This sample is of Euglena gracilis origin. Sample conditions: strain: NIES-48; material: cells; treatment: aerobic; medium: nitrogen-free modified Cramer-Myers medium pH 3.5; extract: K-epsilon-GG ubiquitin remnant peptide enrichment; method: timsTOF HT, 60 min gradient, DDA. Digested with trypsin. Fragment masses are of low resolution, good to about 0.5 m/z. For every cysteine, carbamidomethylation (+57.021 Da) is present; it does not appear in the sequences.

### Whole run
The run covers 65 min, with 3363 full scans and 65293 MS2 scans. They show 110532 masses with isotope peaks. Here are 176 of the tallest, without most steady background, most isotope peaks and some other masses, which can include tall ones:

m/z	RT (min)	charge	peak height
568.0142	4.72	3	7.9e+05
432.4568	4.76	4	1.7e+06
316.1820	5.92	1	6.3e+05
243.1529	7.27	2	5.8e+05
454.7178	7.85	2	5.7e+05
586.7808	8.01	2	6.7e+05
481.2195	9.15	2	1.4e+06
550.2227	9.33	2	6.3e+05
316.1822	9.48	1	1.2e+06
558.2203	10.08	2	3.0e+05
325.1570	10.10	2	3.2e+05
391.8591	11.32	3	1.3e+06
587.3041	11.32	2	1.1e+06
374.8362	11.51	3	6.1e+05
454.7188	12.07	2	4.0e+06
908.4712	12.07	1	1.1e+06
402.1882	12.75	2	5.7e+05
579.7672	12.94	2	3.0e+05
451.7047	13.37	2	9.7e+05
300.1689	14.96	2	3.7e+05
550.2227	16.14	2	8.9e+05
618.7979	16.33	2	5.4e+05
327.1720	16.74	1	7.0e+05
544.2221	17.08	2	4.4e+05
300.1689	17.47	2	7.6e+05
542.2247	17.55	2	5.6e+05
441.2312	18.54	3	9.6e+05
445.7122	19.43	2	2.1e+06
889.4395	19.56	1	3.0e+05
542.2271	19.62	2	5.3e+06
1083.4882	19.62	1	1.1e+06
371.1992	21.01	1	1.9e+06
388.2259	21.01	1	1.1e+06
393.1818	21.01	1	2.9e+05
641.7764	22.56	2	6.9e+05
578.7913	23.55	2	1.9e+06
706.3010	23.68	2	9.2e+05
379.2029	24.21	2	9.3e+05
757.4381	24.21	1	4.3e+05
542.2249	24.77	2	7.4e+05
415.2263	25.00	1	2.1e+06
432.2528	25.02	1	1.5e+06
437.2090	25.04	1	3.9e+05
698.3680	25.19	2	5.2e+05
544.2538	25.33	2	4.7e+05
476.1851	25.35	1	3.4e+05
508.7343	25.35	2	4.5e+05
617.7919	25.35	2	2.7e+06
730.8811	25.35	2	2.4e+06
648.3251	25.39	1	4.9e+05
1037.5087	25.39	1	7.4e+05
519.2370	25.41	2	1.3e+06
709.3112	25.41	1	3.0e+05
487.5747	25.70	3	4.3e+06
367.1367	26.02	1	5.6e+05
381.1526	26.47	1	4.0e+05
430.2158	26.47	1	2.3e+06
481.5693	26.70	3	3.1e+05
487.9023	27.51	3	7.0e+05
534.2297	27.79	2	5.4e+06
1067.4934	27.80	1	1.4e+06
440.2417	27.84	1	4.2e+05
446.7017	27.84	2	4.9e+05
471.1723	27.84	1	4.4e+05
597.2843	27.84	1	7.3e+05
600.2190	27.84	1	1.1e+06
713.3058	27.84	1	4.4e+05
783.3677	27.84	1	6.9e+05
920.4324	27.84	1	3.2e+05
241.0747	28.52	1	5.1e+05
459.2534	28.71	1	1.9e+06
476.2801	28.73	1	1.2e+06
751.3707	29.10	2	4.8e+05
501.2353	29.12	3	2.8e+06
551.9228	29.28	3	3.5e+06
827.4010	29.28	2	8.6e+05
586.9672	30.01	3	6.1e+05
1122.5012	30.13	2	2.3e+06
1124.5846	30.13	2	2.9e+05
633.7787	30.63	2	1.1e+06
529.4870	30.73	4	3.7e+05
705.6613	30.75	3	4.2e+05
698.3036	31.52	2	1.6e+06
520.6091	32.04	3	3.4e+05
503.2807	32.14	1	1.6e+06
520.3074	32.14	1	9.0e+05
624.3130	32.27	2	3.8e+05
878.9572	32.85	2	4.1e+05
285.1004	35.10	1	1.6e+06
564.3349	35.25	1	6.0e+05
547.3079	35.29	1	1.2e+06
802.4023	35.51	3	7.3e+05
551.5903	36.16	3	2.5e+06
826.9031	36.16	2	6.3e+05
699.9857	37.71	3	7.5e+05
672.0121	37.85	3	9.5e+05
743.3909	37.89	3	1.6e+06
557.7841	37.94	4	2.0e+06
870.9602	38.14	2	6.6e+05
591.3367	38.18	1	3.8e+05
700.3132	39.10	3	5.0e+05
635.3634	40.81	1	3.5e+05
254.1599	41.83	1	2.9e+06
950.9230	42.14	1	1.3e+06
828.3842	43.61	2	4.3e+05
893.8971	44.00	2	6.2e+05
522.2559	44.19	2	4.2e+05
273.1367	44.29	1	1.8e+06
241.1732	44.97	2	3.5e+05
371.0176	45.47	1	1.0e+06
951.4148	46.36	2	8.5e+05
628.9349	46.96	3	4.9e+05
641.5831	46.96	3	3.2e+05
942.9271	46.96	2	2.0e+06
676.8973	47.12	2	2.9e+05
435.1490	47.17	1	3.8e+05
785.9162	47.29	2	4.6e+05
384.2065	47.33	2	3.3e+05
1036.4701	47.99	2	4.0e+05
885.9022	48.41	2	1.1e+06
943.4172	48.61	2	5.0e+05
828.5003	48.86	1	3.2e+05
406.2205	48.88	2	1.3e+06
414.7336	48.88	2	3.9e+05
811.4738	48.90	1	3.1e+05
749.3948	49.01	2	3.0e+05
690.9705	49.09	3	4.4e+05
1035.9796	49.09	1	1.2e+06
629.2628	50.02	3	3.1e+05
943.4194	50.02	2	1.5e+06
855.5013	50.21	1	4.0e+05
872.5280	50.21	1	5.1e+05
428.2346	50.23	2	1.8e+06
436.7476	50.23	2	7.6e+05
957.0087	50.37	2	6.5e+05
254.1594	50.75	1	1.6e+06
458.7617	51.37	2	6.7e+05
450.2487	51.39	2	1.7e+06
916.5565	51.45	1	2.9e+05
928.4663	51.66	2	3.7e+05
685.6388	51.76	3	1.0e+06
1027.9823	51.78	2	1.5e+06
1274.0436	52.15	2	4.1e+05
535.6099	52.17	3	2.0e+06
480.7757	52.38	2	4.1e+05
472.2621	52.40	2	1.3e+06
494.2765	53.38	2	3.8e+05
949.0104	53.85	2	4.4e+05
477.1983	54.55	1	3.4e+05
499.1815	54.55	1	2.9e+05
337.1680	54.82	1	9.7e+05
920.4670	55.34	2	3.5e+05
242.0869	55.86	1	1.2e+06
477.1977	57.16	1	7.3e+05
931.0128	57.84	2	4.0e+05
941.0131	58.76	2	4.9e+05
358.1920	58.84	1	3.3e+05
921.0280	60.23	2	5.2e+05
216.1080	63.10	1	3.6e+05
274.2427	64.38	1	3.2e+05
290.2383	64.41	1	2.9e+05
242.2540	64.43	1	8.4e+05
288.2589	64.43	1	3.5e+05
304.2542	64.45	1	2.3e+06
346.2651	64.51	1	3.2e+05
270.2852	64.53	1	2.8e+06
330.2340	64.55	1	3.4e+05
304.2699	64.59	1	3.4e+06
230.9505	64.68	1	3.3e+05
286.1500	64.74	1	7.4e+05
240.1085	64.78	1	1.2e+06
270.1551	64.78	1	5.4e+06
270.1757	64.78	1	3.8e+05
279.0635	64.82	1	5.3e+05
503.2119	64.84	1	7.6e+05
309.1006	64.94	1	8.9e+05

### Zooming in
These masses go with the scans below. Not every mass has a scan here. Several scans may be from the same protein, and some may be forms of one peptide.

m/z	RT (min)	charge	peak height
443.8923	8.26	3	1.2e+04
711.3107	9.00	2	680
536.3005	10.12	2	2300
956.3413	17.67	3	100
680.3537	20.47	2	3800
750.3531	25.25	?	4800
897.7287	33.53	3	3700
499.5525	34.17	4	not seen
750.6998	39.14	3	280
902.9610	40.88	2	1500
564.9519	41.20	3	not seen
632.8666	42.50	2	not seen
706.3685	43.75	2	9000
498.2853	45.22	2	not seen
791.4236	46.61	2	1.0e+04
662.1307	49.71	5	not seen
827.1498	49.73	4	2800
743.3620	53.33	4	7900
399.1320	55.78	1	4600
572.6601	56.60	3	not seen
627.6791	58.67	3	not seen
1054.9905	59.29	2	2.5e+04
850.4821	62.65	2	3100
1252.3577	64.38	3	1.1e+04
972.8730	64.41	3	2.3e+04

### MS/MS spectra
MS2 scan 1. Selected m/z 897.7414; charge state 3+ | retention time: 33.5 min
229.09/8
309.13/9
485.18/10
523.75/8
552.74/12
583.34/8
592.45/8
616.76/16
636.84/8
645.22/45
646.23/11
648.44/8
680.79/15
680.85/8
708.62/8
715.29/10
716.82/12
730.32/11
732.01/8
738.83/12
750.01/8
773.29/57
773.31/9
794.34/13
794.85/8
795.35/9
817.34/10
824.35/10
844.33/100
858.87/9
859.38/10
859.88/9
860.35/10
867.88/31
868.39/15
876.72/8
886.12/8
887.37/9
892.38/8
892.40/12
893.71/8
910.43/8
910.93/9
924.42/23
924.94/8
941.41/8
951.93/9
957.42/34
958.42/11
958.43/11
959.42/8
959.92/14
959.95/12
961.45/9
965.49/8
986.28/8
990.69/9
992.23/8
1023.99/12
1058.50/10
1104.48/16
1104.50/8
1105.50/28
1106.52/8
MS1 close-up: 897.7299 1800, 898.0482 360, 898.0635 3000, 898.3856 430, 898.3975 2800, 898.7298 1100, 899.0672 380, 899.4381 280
Fragment assignments:
mz,ion
844.33,y6
773.29,y5 or b6
645.22,y4
957.42,y7
867.88,b16++
924.42,b17++
616.76,y9++
1104.48,y8
680.79,y11++
959.92,y17++ or b18++
794.34,b15++
1023.99,b19++
552.74,y8++
730.32,b14++
646.23,y4 M+1
958.42,y7 M+1
817.34,y14++
1058.50,b9
485.18,y3
941.41,b8-H2O
Suggested sequence: EDANTK(gg)SVVDGTGAQFIAQCYM(ox)R (prob. 0.99)

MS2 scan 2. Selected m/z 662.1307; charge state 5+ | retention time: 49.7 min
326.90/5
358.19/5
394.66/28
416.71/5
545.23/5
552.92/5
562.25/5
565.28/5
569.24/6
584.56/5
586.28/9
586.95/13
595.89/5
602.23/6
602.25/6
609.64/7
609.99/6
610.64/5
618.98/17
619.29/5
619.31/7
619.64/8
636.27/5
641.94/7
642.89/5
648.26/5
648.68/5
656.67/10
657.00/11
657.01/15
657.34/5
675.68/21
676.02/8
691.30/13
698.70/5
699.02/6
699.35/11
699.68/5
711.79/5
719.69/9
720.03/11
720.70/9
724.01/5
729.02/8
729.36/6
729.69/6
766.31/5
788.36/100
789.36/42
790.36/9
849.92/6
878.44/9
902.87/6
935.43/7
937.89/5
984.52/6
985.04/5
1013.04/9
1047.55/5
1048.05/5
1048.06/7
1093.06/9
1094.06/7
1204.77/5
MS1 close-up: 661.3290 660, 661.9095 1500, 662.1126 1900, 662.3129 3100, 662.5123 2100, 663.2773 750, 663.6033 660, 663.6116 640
Fragment assignments:
mz,ion
788.36,y6
789.36,y6 M+1
394.66,y6++
657.01,b17+++
691.30,y5
720.03,b12++
878.44,b15++
586.28,b15+++
1013.04,b18++
1093.06,b19++
935.43,y7
619.31,b5
602.25,b5-NH3
849.92,b14++
984.52,b17++
562.25,y4
545.23,y4-NH3
Suggested sequence: YRVAQ(deam)VIHGRWAM(ox)LGVLGCWFPECINR as its M+1 isotope (prob. 0.90)

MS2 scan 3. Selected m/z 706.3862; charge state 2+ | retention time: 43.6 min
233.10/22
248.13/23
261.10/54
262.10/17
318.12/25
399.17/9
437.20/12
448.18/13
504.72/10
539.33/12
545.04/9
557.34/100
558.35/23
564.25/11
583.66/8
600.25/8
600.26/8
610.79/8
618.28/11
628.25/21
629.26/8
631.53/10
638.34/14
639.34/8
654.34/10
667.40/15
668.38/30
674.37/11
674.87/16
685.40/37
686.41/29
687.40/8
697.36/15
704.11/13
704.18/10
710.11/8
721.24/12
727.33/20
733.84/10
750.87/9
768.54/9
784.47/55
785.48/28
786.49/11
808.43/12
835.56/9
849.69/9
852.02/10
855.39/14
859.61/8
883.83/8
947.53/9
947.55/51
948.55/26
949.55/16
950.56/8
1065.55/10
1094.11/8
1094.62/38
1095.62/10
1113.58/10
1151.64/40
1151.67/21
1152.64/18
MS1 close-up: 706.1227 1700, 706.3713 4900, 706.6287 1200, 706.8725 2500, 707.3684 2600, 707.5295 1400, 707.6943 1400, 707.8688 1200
Fragment assignments:
mz,ion
557.34,y5
784.47,y7
261.10,b2
947.55,y8
1151.64,y10
1094.62,y9
685.40,y6
668.38,y6-NH3
785.48,y7 M+1
948.55,y8 M+1
318.12,b3
558.35,y5 M+1
248.13,y2
233.10,a2
628.25,b5
727.33,b6
697.36,p-H2O++
667.40,y6-H2O
855.39,b7
437.20,a4
1095.62,y9 M+1
1065.55,b9
629.26,b5 M+1
600.26,a5
Suggested sequence: M(ox)LGFYVQPLVTK (prob. 0.99)

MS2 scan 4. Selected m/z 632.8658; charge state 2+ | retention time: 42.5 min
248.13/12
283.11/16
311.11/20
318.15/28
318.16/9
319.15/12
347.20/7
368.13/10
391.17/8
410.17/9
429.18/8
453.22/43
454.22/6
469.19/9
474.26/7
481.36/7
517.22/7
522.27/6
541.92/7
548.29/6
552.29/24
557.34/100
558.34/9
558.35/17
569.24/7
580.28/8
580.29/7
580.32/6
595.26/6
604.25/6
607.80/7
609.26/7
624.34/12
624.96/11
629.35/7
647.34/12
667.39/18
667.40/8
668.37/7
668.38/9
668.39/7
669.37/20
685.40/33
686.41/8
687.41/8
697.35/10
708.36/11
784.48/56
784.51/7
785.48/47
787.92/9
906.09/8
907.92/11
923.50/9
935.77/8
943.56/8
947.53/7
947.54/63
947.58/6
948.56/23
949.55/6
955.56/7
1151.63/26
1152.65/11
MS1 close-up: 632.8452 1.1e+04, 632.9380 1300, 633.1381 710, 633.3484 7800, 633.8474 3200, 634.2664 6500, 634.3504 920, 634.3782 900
Against scan 3, this peptide measures about 147.04 Da lighter. The peaks in common include that scan's y2, y5, y6, y7, y8 and y10. Moved by the same mass: scan 3's b5 to 481.36 (b4 here), b6 to 580.28 (b5 here), b7 to 708.36 (b6 here).
Fragment assignments:
mz,ion
557.34,y5
947.54,y8
784.48,y7
453.22,a4
685.40,y6
318.15,b3
1151.63,y10
552.29,a5
667.39,y6-H2O
248.13,y2
708.36,b6
1152.65,y10 M+1
558.34,y5 M+1
686.41,y6 M+1
580.28,b5
481.36,b4
347.20,y3
474.26,y8++
Suggested sequence: LGFYVQPLVTK (prob. 0.99)

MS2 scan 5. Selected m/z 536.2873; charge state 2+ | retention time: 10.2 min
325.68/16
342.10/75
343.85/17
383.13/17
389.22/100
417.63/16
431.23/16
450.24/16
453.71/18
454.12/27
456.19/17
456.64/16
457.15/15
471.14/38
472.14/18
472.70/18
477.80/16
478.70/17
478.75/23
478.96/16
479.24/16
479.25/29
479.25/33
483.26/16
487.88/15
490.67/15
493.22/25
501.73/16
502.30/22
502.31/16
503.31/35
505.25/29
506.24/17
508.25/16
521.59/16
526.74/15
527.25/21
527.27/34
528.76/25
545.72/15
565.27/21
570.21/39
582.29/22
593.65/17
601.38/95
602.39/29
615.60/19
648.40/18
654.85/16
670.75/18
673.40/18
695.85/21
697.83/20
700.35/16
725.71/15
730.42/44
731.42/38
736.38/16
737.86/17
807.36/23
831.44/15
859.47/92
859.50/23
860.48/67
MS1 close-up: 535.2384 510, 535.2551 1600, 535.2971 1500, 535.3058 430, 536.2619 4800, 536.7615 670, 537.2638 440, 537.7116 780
Fragment assignments:
mz,ion
389.22,y2
601.38,y4
859.47,y6
342.10,b3
730.42,y5
570.21,b5
471.14,b4
527.27,p-H2O++
479.25,y7++
602.39,y4 M+1
502.30,y3
Suggested sequence: DPEEVLK(gg)K (prob. 0.65); or DPEEVLKK(gg) (prob. 0.35)

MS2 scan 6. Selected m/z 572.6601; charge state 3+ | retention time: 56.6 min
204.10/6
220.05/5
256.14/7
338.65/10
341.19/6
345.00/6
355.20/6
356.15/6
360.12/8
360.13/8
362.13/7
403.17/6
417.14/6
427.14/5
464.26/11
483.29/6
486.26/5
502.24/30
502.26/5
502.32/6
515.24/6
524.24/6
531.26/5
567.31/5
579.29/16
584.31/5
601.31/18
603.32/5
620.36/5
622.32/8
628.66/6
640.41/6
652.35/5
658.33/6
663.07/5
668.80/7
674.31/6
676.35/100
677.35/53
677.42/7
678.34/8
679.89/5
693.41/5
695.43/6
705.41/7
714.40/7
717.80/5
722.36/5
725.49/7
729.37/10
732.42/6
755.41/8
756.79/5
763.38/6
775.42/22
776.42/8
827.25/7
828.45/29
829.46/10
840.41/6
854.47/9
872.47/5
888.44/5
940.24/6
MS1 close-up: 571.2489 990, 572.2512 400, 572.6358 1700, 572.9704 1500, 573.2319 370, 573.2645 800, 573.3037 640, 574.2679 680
Fragment assignments:
mz,ion
676.35,y6
677.35,y6 M+1
502.24,b5
828.45,b9
775.42,y7
601.31,b6
579.29,y5
464.26,y4
729.37,a8
829.46,b9 M+1
338.65,y6++
204.10,y2
658.33,y6-H2O
888.44,y8
Suggested sequence: VAM(ox)LAVVGALVPDFLGK (prob. 0.99)

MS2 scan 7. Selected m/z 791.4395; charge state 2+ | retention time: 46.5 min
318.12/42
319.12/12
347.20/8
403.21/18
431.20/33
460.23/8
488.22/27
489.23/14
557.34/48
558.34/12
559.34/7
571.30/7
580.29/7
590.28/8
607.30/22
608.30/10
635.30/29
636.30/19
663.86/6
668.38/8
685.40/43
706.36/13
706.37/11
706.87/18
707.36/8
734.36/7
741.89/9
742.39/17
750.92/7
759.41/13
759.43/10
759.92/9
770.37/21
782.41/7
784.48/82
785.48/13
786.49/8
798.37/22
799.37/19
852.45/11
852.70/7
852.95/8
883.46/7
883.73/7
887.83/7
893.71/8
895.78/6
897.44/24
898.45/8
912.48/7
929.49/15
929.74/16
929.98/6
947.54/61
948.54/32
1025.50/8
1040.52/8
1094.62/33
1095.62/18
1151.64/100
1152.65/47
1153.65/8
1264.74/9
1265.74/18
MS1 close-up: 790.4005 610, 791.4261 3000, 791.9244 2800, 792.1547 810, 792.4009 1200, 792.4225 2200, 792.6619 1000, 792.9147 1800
Compared with scan 3, the neutral mass is about 170.11 Da heavier. Recurring here: scan 3's y5, y6, y7, y8, y9 and y10. Moved by the same mass: that scan's b2 to 431.20 (b4 here), b3 to 488.22 (b5 here), b5 to 798.37 (b7 here), b6 to 897.44 (b8 here), b7 to 1025.50 (b9 here).
Fragment assignments:
mz,ion
1151.64,y10
784.48,y7
947.54,y8
557.34,y5
1152.65,y10 M+1
685.40,y6
318.12,b3
1094.62,y9
431.20,b4
948.54,y8 M+1
635.30,b6
488.22,b5
897.44,b8
607.30,a6
798.37,b7
770.37,a7
403.21,a4
706.87,y12++
1095.62,y9 M+1
742.39,y13++
929.49,y8-H2O
785.48,y7 M+1
558.34,y5 M+1
1264.74,y11
668.38,y6-NH3
898.45,b8 M+1
1025.50,b9
460.23,y4 or a5
347.20,y3
782.41,p-H2O++
Suggested sequence: VAM(ox)LGFYVQPLVTK (prob. 0.99)

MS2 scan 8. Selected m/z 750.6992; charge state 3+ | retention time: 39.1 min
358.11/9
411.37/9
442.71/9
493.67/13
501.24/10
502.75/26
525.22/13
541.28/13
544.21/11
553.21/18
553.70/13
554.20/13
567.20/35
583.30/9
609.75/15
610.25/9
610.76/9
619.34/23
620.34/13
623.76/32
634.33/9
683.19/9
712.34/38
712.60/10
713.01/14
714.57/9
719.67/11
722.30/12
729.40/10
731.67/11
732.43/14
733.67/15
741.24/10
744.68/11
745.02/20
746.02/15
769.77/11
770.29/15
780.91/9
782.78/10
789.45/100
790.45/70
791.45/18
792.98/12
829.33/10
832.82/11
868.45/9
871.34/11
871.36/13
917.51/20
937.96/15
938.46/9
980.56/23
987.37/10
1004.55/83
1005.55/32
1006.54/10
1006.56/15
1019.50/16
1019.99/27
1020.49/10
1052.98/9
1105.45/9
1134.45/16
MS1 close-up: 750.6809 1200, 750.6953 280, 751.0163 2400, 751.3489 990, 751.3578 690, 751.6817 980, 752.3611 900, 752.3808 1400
Fragment assignments:
mz,ion
789.45,y6
1004.55,y8
712.34,y17+++
567.20,b9++
623.76,b10++
1005.55,y8 M+1
1019.99,y16++
619.34,y4
745.02,p-H2O+++
917.51,y7
770.29,b6
732.43,y5
871.36,b7
493.67,b8++
938.46,y15++
1052.98,b17++
358.11,b3-H2O
Suggested sequence: DPYQEHTDFLSQGLK(gg)MVK (prob. 0.98)

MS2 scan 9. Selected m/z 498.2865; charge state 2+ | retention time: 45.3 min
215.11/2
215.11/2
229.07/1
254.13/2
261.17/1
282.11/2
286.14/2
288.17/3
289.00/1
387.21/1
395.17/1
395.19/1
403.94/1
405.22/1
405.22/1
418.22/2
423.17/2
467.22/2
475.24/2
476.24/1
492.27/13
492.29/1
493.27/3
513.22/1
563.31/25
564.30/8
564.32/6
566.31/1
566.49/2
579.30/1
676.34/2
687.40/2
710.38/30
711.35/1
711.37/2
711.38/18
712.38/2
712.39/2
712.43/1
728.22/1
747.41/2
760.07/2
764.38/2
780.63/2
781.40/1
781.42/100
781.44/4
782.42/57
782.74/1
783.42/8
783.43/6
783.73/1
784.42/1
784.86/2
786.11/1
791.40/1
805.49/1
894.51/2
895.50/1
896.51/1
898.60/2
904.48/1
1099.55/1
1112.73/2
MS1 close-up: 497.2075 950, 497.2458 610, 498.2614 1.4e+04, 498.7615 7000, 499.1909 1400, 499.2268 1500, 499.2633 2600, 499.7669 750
Fragment assignments:
mz,ion
781.42,y7
710.38,y6
563.31,y5
492.27,y4
564.30,y5 M+1
288.17,y2
764.38,y7-NH3
282.11,y5++
711.35,y6 M+1
Suggested sequence: TIAFAGFLR (prob. 0.99)

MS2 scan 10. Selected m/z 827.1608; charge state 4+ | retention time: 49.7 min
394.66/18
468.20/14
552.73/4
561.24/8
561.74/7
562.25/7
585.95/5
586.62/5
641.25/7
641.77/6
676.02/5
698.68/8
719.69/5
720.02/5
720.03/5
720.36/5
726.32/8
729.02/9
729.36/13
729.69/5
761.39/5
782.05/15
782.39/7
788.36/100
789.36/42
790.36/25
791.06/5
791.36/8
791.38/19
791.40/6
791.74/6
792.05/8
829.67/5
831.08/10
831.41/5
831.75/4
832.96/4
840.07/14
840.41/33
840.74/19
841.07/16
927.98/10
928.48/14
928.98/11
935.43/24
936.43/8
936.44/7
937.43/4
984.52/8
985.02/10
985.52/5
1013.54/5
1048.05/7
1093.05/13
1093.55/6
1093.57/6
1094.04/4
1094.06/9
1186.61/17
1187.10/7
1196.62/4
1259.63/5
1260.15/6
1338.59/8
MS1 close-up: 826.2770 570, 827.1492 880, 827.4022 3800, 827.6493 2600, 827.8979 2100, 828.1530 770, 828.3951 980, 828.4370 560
Fragment assignments:
mz,ion
788.36,y6
789.36,y6 M+1
840.41,b21+++
935.43,y7
394.66,y6++
841.07,b14-H2O++
468.20,y7++
928.48,b16++
1093.05,b19++
729.36,b19+++
985.02,b17++
936.43,y7 M+1
561.24,y8++ or b14-H2O+++
726.32,y11++
1338.59,y10
1259.63,b21++
720.03,b12++
831.41,b7
Suggested sequence: YRVAQ(deam)VIHGRWAM(ox)LGVLGCWFPECINR (prob. 0.75)

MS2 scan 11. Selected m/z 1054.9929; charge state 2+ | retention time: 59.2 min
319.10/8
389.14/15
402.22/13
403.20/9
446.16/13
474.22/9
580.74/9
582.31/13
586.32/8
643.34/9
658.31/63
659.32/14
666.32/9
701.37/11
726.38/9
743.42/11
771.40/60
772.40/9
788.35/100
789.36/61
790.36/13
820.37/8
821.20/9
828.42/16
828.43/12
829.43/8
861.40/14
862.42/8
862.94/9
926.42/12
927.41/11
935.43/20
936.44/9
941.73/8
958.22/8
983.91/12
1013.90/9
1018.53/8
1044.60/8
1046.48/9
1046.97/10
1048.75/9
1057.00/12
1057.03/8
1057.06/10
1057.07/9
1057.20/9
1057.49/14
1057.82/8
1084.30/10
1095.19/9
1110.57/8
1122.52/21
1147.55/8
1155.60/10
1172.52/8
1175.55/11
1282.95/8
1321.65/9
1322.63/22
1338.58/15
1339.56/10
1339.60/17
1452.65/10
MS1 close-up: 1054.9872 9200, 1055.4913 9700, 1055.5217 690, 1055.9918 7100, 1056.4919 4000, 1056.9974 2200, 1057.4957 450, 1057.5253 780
Fragment assignments:
mz,ion
788.35,y6
658.31,b6
789.36,y6 M+1
771.40,b7
935.43,y7
828.42,b8
389.14,b3
1338.58,y10
659.32,b6 M+1
402.22,y3
926.42,y15++
743.42,a7
1339.56,y10 M+1
726.38,y11++
474.22,a4
1321.65,b11
772.40,b7 M+1
936.44,y7 M+1
Suggested sequence: WAMLGVLGCWFPECINR (prob. 0.99)

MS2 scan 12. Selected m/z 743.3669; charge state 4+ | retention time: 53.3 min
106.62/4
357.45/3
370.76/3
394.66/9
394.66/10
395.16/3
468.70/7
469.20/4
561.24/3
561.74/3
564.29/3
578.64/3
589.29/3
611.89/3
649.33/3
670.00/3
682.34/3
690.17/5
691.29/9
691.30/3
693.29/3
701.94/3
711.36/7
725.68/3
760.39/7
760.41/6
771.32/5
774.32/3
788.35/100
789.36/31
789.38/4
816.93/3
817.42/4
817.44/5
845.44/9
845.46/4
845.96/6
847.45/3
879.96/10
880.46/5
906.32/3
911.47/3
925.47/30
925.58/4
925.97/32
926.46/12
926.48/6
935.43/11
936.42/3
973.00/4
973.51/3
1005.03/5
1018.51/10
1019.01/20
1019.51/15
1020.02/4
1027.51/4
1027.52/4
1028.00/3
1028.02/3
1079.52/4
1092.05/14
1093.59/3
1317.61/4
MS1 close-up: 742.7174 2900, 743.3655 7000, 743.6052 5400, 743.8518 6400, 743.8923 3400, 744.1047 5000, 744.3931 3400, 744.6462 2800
Fragment assignments:
mz,ion
788.35,y6
925.97,b17++
789.36,y6 M+1
1019.01,b18++
1092.05,b19++
935.43,y7
394.66,y6++
691.29,y5
845.44,b16++ or b8-NH3
760.39,b14++
771.32,y6-NH3
816.93,b15++
936.42,y7 M+1
682.34,b12++
649.33,b6
561.24,y8++
Suggested sequence: VAQ(deam)VIHGRWAMLGVLGCWFPECINR (prob. 0.80)

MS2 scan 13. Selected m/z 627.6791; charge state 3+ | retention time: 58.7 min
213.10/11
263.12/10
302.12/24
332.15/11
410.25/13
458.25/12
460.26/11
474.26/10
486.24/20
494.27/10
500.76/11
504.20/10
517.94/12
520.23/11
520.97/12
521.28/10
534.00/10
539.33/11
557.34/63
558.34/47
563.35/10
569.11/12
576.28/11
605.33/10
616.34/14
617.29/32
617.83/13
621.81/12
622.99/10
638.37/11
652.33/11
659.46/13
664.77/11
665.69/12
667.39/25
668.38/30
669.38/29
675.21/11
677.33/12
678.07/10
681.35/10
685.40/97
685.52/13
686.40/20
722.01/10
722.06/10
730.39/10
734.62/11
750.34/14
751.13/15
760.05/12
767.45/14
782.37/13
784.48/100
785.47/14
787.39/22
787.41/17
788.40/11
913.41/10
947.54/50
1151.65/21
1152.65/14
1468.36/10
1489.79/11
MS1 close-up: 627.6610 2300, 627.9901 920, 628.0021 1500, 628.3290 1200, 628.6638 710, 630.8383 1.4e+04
Relative to scan 4, this peptide measures about 616.30 Da heavier. Shared peaks include that scan's y5, y6, y7, y8, y8++ and y10.
Fragment assignments:
mz,ion
784.48,y7
685.40,y6
557.34,y5
947.54,y8
617.29,b6
668.38,y6-NH3
667.39,y6-H2O
787.39,b8
1151.65,y10
486.24,b5
1152.65,y10 M+1
785.47,y7 M+1
767.45,y7-NH3
458.25,a5
621.81,p-H2O+++
576.28,y10++
460.26,y4
730.39,b7
474.26,y8++
Suggested sequence: LAMVAMLGFYVQPLVTK (prob. 0.99)

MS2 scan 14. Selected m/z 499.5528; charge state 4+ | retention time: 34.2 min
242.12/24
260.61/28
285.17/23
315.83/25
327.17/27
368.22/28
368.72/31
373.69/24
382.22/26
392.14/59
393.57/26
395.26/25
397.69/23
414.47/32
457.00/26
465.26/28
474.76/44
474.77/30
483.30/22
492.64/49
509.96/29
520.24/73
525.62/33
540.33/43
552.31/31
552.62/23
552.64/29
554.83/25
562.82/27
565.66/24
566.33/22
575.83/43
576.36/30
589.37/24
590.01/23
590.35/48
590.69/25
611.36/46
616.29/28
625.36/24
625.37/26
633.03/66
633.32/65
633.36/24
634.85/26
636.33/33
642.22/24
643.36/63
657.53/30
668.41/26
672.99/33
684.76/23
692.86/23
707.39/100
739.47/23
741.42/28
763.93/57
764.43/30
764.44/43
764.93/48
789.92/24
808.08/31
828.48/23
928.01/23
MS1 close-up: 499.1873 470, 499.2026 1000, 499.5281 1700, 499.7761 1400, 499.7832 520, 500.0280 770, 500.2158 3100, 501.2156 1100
Fragment assignments:
mz,ion
707.39,y13++
520.24,y4
633.32,y5
643.36,y12++
392.14,y3
763.93,y14++
590.35,b12++ or y16+++
509.96,b10-H2O++ or y14+++
616.29,y5-NH3 or b13-H2O++
625.37,b13++
828.48,y15++
Suggested sequence: VAGLKLQGRLAAALLKCGR (prob. 0.99)

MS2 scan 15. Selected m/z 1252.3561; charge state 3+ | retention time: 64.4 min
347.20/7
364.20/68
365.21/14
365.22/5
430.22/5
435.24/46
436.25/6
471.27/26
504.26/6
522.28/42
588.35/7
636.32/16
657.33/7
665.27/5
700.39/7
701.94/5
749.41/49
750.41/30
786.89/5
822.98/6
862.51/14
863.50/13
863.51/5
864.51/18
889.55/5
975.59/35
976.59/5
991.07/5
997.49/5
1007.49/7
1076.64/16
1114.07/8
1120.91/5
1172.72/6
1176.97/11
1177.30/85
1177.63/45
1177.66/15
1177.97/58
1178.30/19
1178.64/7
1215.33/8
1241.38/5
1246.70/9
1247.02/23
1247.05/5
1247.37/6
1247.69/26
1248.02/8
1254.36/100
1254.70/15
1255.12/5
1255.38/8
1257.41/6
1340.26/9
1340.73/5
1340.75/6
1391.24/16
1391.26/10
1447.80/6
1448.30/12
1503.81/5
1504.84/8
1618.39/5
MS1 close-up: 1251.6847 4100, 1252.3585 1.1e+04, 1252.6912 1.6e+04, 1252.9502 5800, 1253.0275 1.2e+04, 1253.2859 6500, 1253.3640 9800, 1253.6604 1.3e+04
Fragment assignments:
mz,ion
364.20,b3
1177.97,y21++
749.41,b7
435.24,b4
522.28,b5
975.59,b9
750.41,b7 M+1
471.27,y5
1076.64,b10
636.32,b6
365.21,b3 M+1
862.51,b8
1176.97,y32+++
1340.26,y24++
1246.70,p-H2O+++
1007.49,y18++
657.33,y7
1172.72,b11-NH3
436.25,b4 M+1
504.26,b5-H2O
1503.81,y27++
976.59,b9 M+1
Suggested sequence: LIHASNLLLTLVLELVFFFAAETWREAGEGPLGK (prob. 0.90)

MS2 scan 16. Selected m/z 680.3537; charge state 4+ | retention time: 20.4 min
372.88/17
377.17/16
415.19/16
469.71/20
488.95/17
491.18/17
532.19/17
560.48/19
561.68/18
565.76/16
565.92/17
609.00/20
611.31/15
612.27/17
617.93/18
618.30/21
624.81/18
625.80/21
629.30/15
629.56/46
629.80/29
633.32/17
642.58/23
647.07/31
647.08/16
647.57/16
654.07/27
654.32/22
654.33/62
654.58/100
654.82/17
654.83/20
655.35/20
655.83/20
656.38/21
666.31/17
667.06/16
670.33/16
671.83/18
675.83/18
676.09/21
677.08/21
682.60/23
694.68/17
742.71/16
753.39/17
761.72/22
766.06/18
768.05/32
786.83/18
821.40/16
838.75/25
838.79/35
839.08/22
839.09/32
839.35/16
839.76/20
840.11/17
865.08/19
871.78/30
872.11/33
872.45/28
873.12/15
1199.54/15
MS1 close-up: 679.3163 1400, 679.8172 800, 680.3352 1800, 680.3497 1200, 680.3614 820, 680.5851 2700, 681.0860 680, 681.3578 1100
Fragment assignments: no ion series assigned
Suggested sequence: none found

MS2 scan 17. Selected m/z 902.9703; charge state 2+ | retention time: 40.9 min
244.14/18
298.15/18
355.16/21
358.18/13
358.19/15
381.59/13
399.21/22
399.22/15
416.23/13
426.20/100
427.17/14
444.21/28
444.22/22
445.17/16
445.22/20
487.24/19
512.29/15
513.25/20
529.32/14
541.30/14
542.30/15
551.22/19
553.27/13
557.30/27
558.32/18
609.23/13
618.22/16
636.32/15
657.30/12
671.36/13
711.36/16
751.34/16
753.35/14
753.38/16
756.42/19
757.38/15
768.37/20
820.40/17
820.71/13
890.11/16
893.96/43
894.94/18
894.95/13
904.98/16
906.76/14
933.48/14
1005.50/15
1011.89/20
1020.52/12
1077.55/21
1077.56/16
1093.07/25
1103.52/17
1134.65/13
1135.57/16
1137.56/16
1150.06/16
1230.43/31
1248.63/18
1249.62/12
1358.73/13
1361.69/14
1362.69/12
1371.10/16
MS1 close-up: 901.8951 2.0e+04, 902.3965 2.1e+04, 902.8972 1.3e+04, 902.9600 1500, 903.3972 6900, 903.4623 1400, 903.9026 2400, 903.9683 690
Fragment assignments:
mz,ion
426.20,b5-H2O
893.96,p-H2O++
444.21,b5
557.30,b6
1077.55,y10
768.37,b9-NH3
244.14,y2
1248.63,y12
820.40,y7
711.36,b8-NH3
542.30,y5
358.19,y3
933.48,y8
427.17,b5-H2O M+1
1361.69,y13
529.32,a6
671.36,b7
1134.65,y11
1358.73,b14-H2O
416.23,a5
1020.52,y9
1362.69,y13 M+1
1249.62,y12 M+1
Suggested sequence: TGATILNGGSIDYLANPK (prob. 0.99)

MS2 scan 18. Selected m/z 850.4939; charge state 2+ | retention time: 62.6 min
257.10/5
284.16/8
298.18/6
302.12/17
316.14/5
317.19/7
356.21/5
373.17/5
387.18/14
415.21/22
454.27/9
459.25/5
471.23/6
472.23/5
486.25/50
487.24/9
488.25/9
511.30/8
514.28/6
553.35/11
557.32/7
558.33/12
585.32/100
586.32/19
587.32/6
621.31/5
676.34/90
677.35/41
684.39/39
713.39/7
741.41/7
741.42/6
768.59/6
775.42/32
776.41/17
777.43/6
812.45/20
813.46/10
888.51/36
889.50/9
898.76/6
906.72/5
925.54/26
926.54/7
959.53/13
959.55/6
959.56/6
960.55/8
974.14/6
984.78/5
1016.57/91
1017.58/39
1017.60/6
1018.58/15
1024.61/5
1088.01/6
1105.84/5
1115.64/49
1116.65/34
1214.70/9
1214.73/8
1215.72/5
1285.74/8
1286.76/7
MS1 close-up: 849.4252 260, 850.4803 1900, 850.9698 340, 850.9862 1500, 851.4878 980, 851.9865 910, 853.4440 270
Against scan 6, the neutral mass is about 15.99 Da lighter. Recurring here: scan 6's y6, y7 and y8. Moved by the same mass: that scan's b5 to 486.25, b6 to 585.32, b9 to 812.45.
Fragment assignments:
mz,ion
585.32,b6
1016.57,y10
676.34,y6
486.25,b5
1115.64,y11
677.35,y6 M+1
684.39,b7
1017.58,y10 M+1
888.51,y8
1116.65,y11 M+1
775.42,y7
925.54,b10
415.21,b4
812.45,b9
586.32,b6 M+1
302.12,b3
776.41,y7 M+1
387.18,a4
959.53,y9
558.33,y11++
813.46,b9 M+1
487.24,b5 M+1
889.50,y8 M+1
1214.70,y12
284.16,b3-H2O
1285.74,y13
741.41,b8
1286.76,y13 M+1
926.54,b10 M+1
557.32,a6
713.39,a8
317.19,y3
1024.61,b11
Suggested sequence: VAMLAVVGALVPDFLGK (prob. 0.99)

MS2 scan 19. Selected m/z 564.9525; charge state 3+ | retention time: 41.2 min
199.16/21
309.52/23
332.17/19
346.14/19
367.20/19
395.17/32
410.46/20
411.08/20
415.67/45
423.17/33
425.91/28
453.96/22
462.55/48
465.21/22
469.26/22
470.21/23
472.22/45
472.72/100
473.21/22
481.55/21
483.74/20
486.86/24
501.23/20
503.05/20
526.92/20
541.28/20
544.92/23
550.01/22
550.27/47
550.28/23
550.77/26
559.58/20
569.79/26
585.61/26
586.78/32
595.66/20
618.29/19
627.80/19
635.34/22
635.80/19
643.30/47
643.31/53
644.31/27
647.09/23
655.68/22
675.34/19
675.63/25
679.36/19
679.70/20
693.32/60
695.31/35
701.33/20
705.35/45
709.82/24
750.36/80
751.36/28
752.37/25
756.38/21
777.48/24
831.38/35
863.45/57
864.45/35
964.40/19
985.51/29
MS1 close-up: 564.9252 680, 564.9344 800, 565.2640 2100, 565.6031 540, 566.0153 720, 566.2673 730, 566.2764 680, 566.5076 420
Fragment assignments:
mz,ion
472.72,y7++
750.36,b7
693.32,y5
863.45,b8
415.67,y6++
864.45,b8 M+1
423.17,b4
586.78,y9++
751.36,b7 M+1
709.82,b12++
635.34,b6
675.34,y5-H2O
635.80,y10++
Suggested sequence: DGIHVLDLHMTWQK (prob. 0.99)

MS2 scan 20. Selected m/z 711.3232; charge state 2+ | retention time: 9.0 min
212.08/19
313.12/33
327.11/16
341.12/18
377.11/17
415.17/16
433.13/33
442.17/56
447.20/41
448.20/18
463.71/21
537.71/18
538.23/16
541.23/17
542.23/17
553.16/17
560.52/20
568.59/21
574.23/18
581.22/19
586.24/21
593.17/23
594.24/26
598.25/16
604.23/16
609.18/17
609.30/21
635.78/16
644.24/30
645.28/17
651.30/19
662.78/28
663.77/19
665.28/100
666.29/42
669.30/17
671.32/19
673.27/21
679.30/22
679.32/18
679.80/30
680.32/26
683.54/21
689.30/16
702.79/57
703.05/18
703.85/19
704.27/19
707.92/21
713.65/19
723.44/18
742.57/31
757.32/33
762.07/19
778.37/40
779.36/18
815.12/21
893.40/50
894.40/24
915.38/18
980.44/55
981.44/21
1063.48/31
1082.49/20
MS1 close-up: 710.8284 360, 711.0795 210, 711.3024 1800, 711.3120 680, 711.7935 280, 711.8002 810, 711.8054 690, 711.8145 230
Fragment assignments:
mz,ion
665.28,y6
442.17,b4
980.44,y9
893.40,y8
666.29,y6 M+1
447.20,y4
778.37,y7
757.32,b7
313.12,a3
644.24,b6
662.78,y12++
594.24,y5
894.40,y8 M+1
981.44,y9 M+1
212.08,b2
341.12,b3
779.36,y7 M+1
541.23,y10++
645.28,b6 M+1
Suggested sequence: PNETSDIAM(ox)ANSR (prob. 0.99)

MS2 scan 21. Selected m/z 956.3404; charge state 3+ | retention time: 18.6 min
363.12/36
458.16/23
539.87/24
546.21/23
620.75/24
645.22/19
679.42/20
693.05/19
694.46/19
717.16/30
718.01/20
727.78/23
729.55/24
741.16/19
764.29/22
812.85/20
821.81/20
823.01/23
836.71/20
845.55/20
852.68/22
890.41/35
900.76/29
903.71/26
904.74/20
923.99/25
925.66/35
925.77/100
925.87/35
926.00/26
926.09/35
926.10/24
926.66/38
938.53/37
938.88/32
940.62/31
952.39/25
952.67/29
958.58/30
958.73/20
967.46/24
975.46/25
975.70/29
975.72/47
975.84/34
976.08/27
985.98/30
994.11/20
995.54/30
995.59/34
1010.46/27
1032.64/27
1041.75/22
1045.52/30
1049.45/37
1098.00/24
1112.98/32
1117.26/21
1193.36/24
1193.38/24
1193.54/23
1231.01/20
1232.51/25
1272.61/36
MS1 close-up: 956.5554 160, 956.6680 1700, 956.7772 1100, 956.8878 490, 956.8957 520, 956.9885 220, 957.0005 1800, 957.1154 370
Fragment assignments: no ion series assigned
Suggested sequence: no reliable match

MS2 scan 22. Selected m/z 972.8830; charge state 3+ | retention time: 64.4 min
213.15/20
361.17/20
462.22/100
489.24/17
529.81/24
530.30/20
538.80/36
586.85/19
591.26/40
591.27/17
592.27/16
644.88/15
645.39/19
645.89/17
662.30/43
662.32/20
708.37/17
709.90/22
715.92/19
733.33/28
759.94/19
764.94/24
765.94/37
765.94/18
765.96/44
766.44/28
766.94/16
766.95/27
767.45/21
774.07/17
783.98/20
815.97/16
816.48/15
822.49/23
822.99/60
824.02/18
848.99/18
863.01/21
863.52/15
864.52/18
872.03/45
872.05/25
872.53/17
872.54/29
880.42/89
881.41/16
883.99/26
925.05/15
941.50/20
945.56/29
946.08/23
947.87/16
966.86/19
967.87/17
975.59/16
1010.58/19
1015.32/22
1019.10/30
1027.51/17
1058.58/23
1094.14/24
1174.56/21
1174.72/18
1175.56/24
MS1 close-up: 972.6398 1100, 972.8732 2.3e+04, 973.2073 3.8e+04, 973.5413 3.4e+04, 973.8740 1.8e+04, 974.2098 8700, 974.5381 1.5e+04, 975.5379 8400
Fragment assignments:
mz,ion
462.22,y3
880.42,y7
822.99,b15++
872.03,b16++
765.96,b14++
662.30,y5
591.26,y4
538.80,b10++
1019.10,b18++ or y17-H2O++
945.56,b17++
733.33,y6
1058.58,b10-H2O
863.01,b16-H2O++
1174.56,y9
361.17,y2
966.86,p-H2O+++
864.52,y14++
1027.51,y8
881.41,y7 M+1
975.59,b9
644.88,b12++
Suggested sequence: LIHASNLLLTLVLELVFFFAAETWR (prob. 0.99)

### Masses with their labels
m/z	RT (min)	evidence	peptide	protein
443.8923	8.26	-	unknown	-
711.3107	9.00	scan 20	PNETSDIAM(ox)ANSR	60S large subunit ribosomal protein eL19 (A0A7L5NU81)
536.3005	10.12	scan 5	DPEEVLK(gg)K (site uncertain)	Small ribosomal subunit protein uS2 (A0A7L5NSZ5)
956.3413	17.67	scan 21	unknown	-
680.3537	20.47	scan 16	unknown	-
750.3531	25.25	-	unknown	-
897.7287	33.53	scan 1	EDANTK(gg)SVVDGTGAQFIAQCYM(ox)R	GSL1
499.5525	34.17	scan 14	VAGLKLQGRLAAALLKCGR	60S large subunit ribosomal protein eL19 (A0A7L5NU81)
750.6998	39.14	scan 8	DPYQEHTDFLSQGLK(gg)MVK	Small ribosomal subunit protein uS5 (A0A7L5NZR6)
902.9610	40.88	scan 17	TGATILNGGSIDYLANPK	LHCPII
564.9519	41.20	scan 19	DGIHVLDLHMTWQK	Small ribosomal subunit protein uS2 (A0A7L5NSZ5)
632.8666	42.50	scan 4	LGFYVQPLVTK	LHCPII
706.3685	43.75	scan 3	M(ox)LGFYVQPLVTK	LHCPII
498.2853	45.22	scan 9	TIAFAGFLR	40S ribosomal protein S21 (A0A7L5NXY5)
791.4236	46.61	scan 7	VAM(ox)LGFYVQPLVTK	LHCPII
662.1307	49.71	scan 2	YRVAQ(deam)VIHGRWAM(ox)LGVLGCWFPECINR as its M+1 isotope	LHCPII
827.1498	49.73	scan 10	YRVAQ(deam)VIHGRWAM(ox)LGVLGCWFPECINR (uncertain)	LHCPII, if the peptide is right
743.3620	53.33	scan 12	VAQ(deam)VIHGRWAMLGVLGCWFPECINR (uncertain)	LHCPII, if the peptide is right
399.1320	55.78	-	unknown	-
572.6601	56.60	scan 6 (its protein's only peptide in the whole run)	VAM(ox)LAVVGALVPDFLGK	Chloroplast light-harvesting complex I protein Lhca3 (A4QPI1) (rests on one peptide)
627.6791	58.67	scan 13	LAMVAMLGFYVQPLVTK	LHCPII
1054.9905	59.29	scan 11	WAMLGVLGCWFPECINR	LHCPII
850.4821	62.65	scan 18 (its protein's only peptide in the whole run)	VAMLAVVGALVPDFLGK	Chloroplast light-harvesting complex I protein Lhca3 (A4QPI1) (rests on one peptide)
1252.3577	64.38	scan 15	LIHASNLLLTLVLELVFFFAAETWREAGEGPLGK	LHCPII
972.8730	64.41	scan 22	LIHASNLLLTLVLELVFFFAAETWR	LHCPII

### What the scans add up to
- Scans 2, 3, 4, 7, 11, 13, 15, 17 and 22: 9 peptides of Light harvesting chlorophyll a /b binding protein of PSII (LHCPII, Q39725, Euglena gracilis). These scans cover residues 307-323, 445-496 and 882-908 of its 1055 residues. Scans 10 and 12 may belong here too.
- Scans 5 and 19: 2 peptides of Small ribosomal subunit protein uS2 (A0A7L5NSZ5, Euglena gracilis). These scans cover residues 44-57 and 206-213 of its 261 residues.
- Scans 14 and 20: 2 peptides of 60S large subunit ribosomal protein eL19 (A0A7L5NU81, Euglena gracilis). These scans cover residues 2-20 and 27-39 of its 250 residues.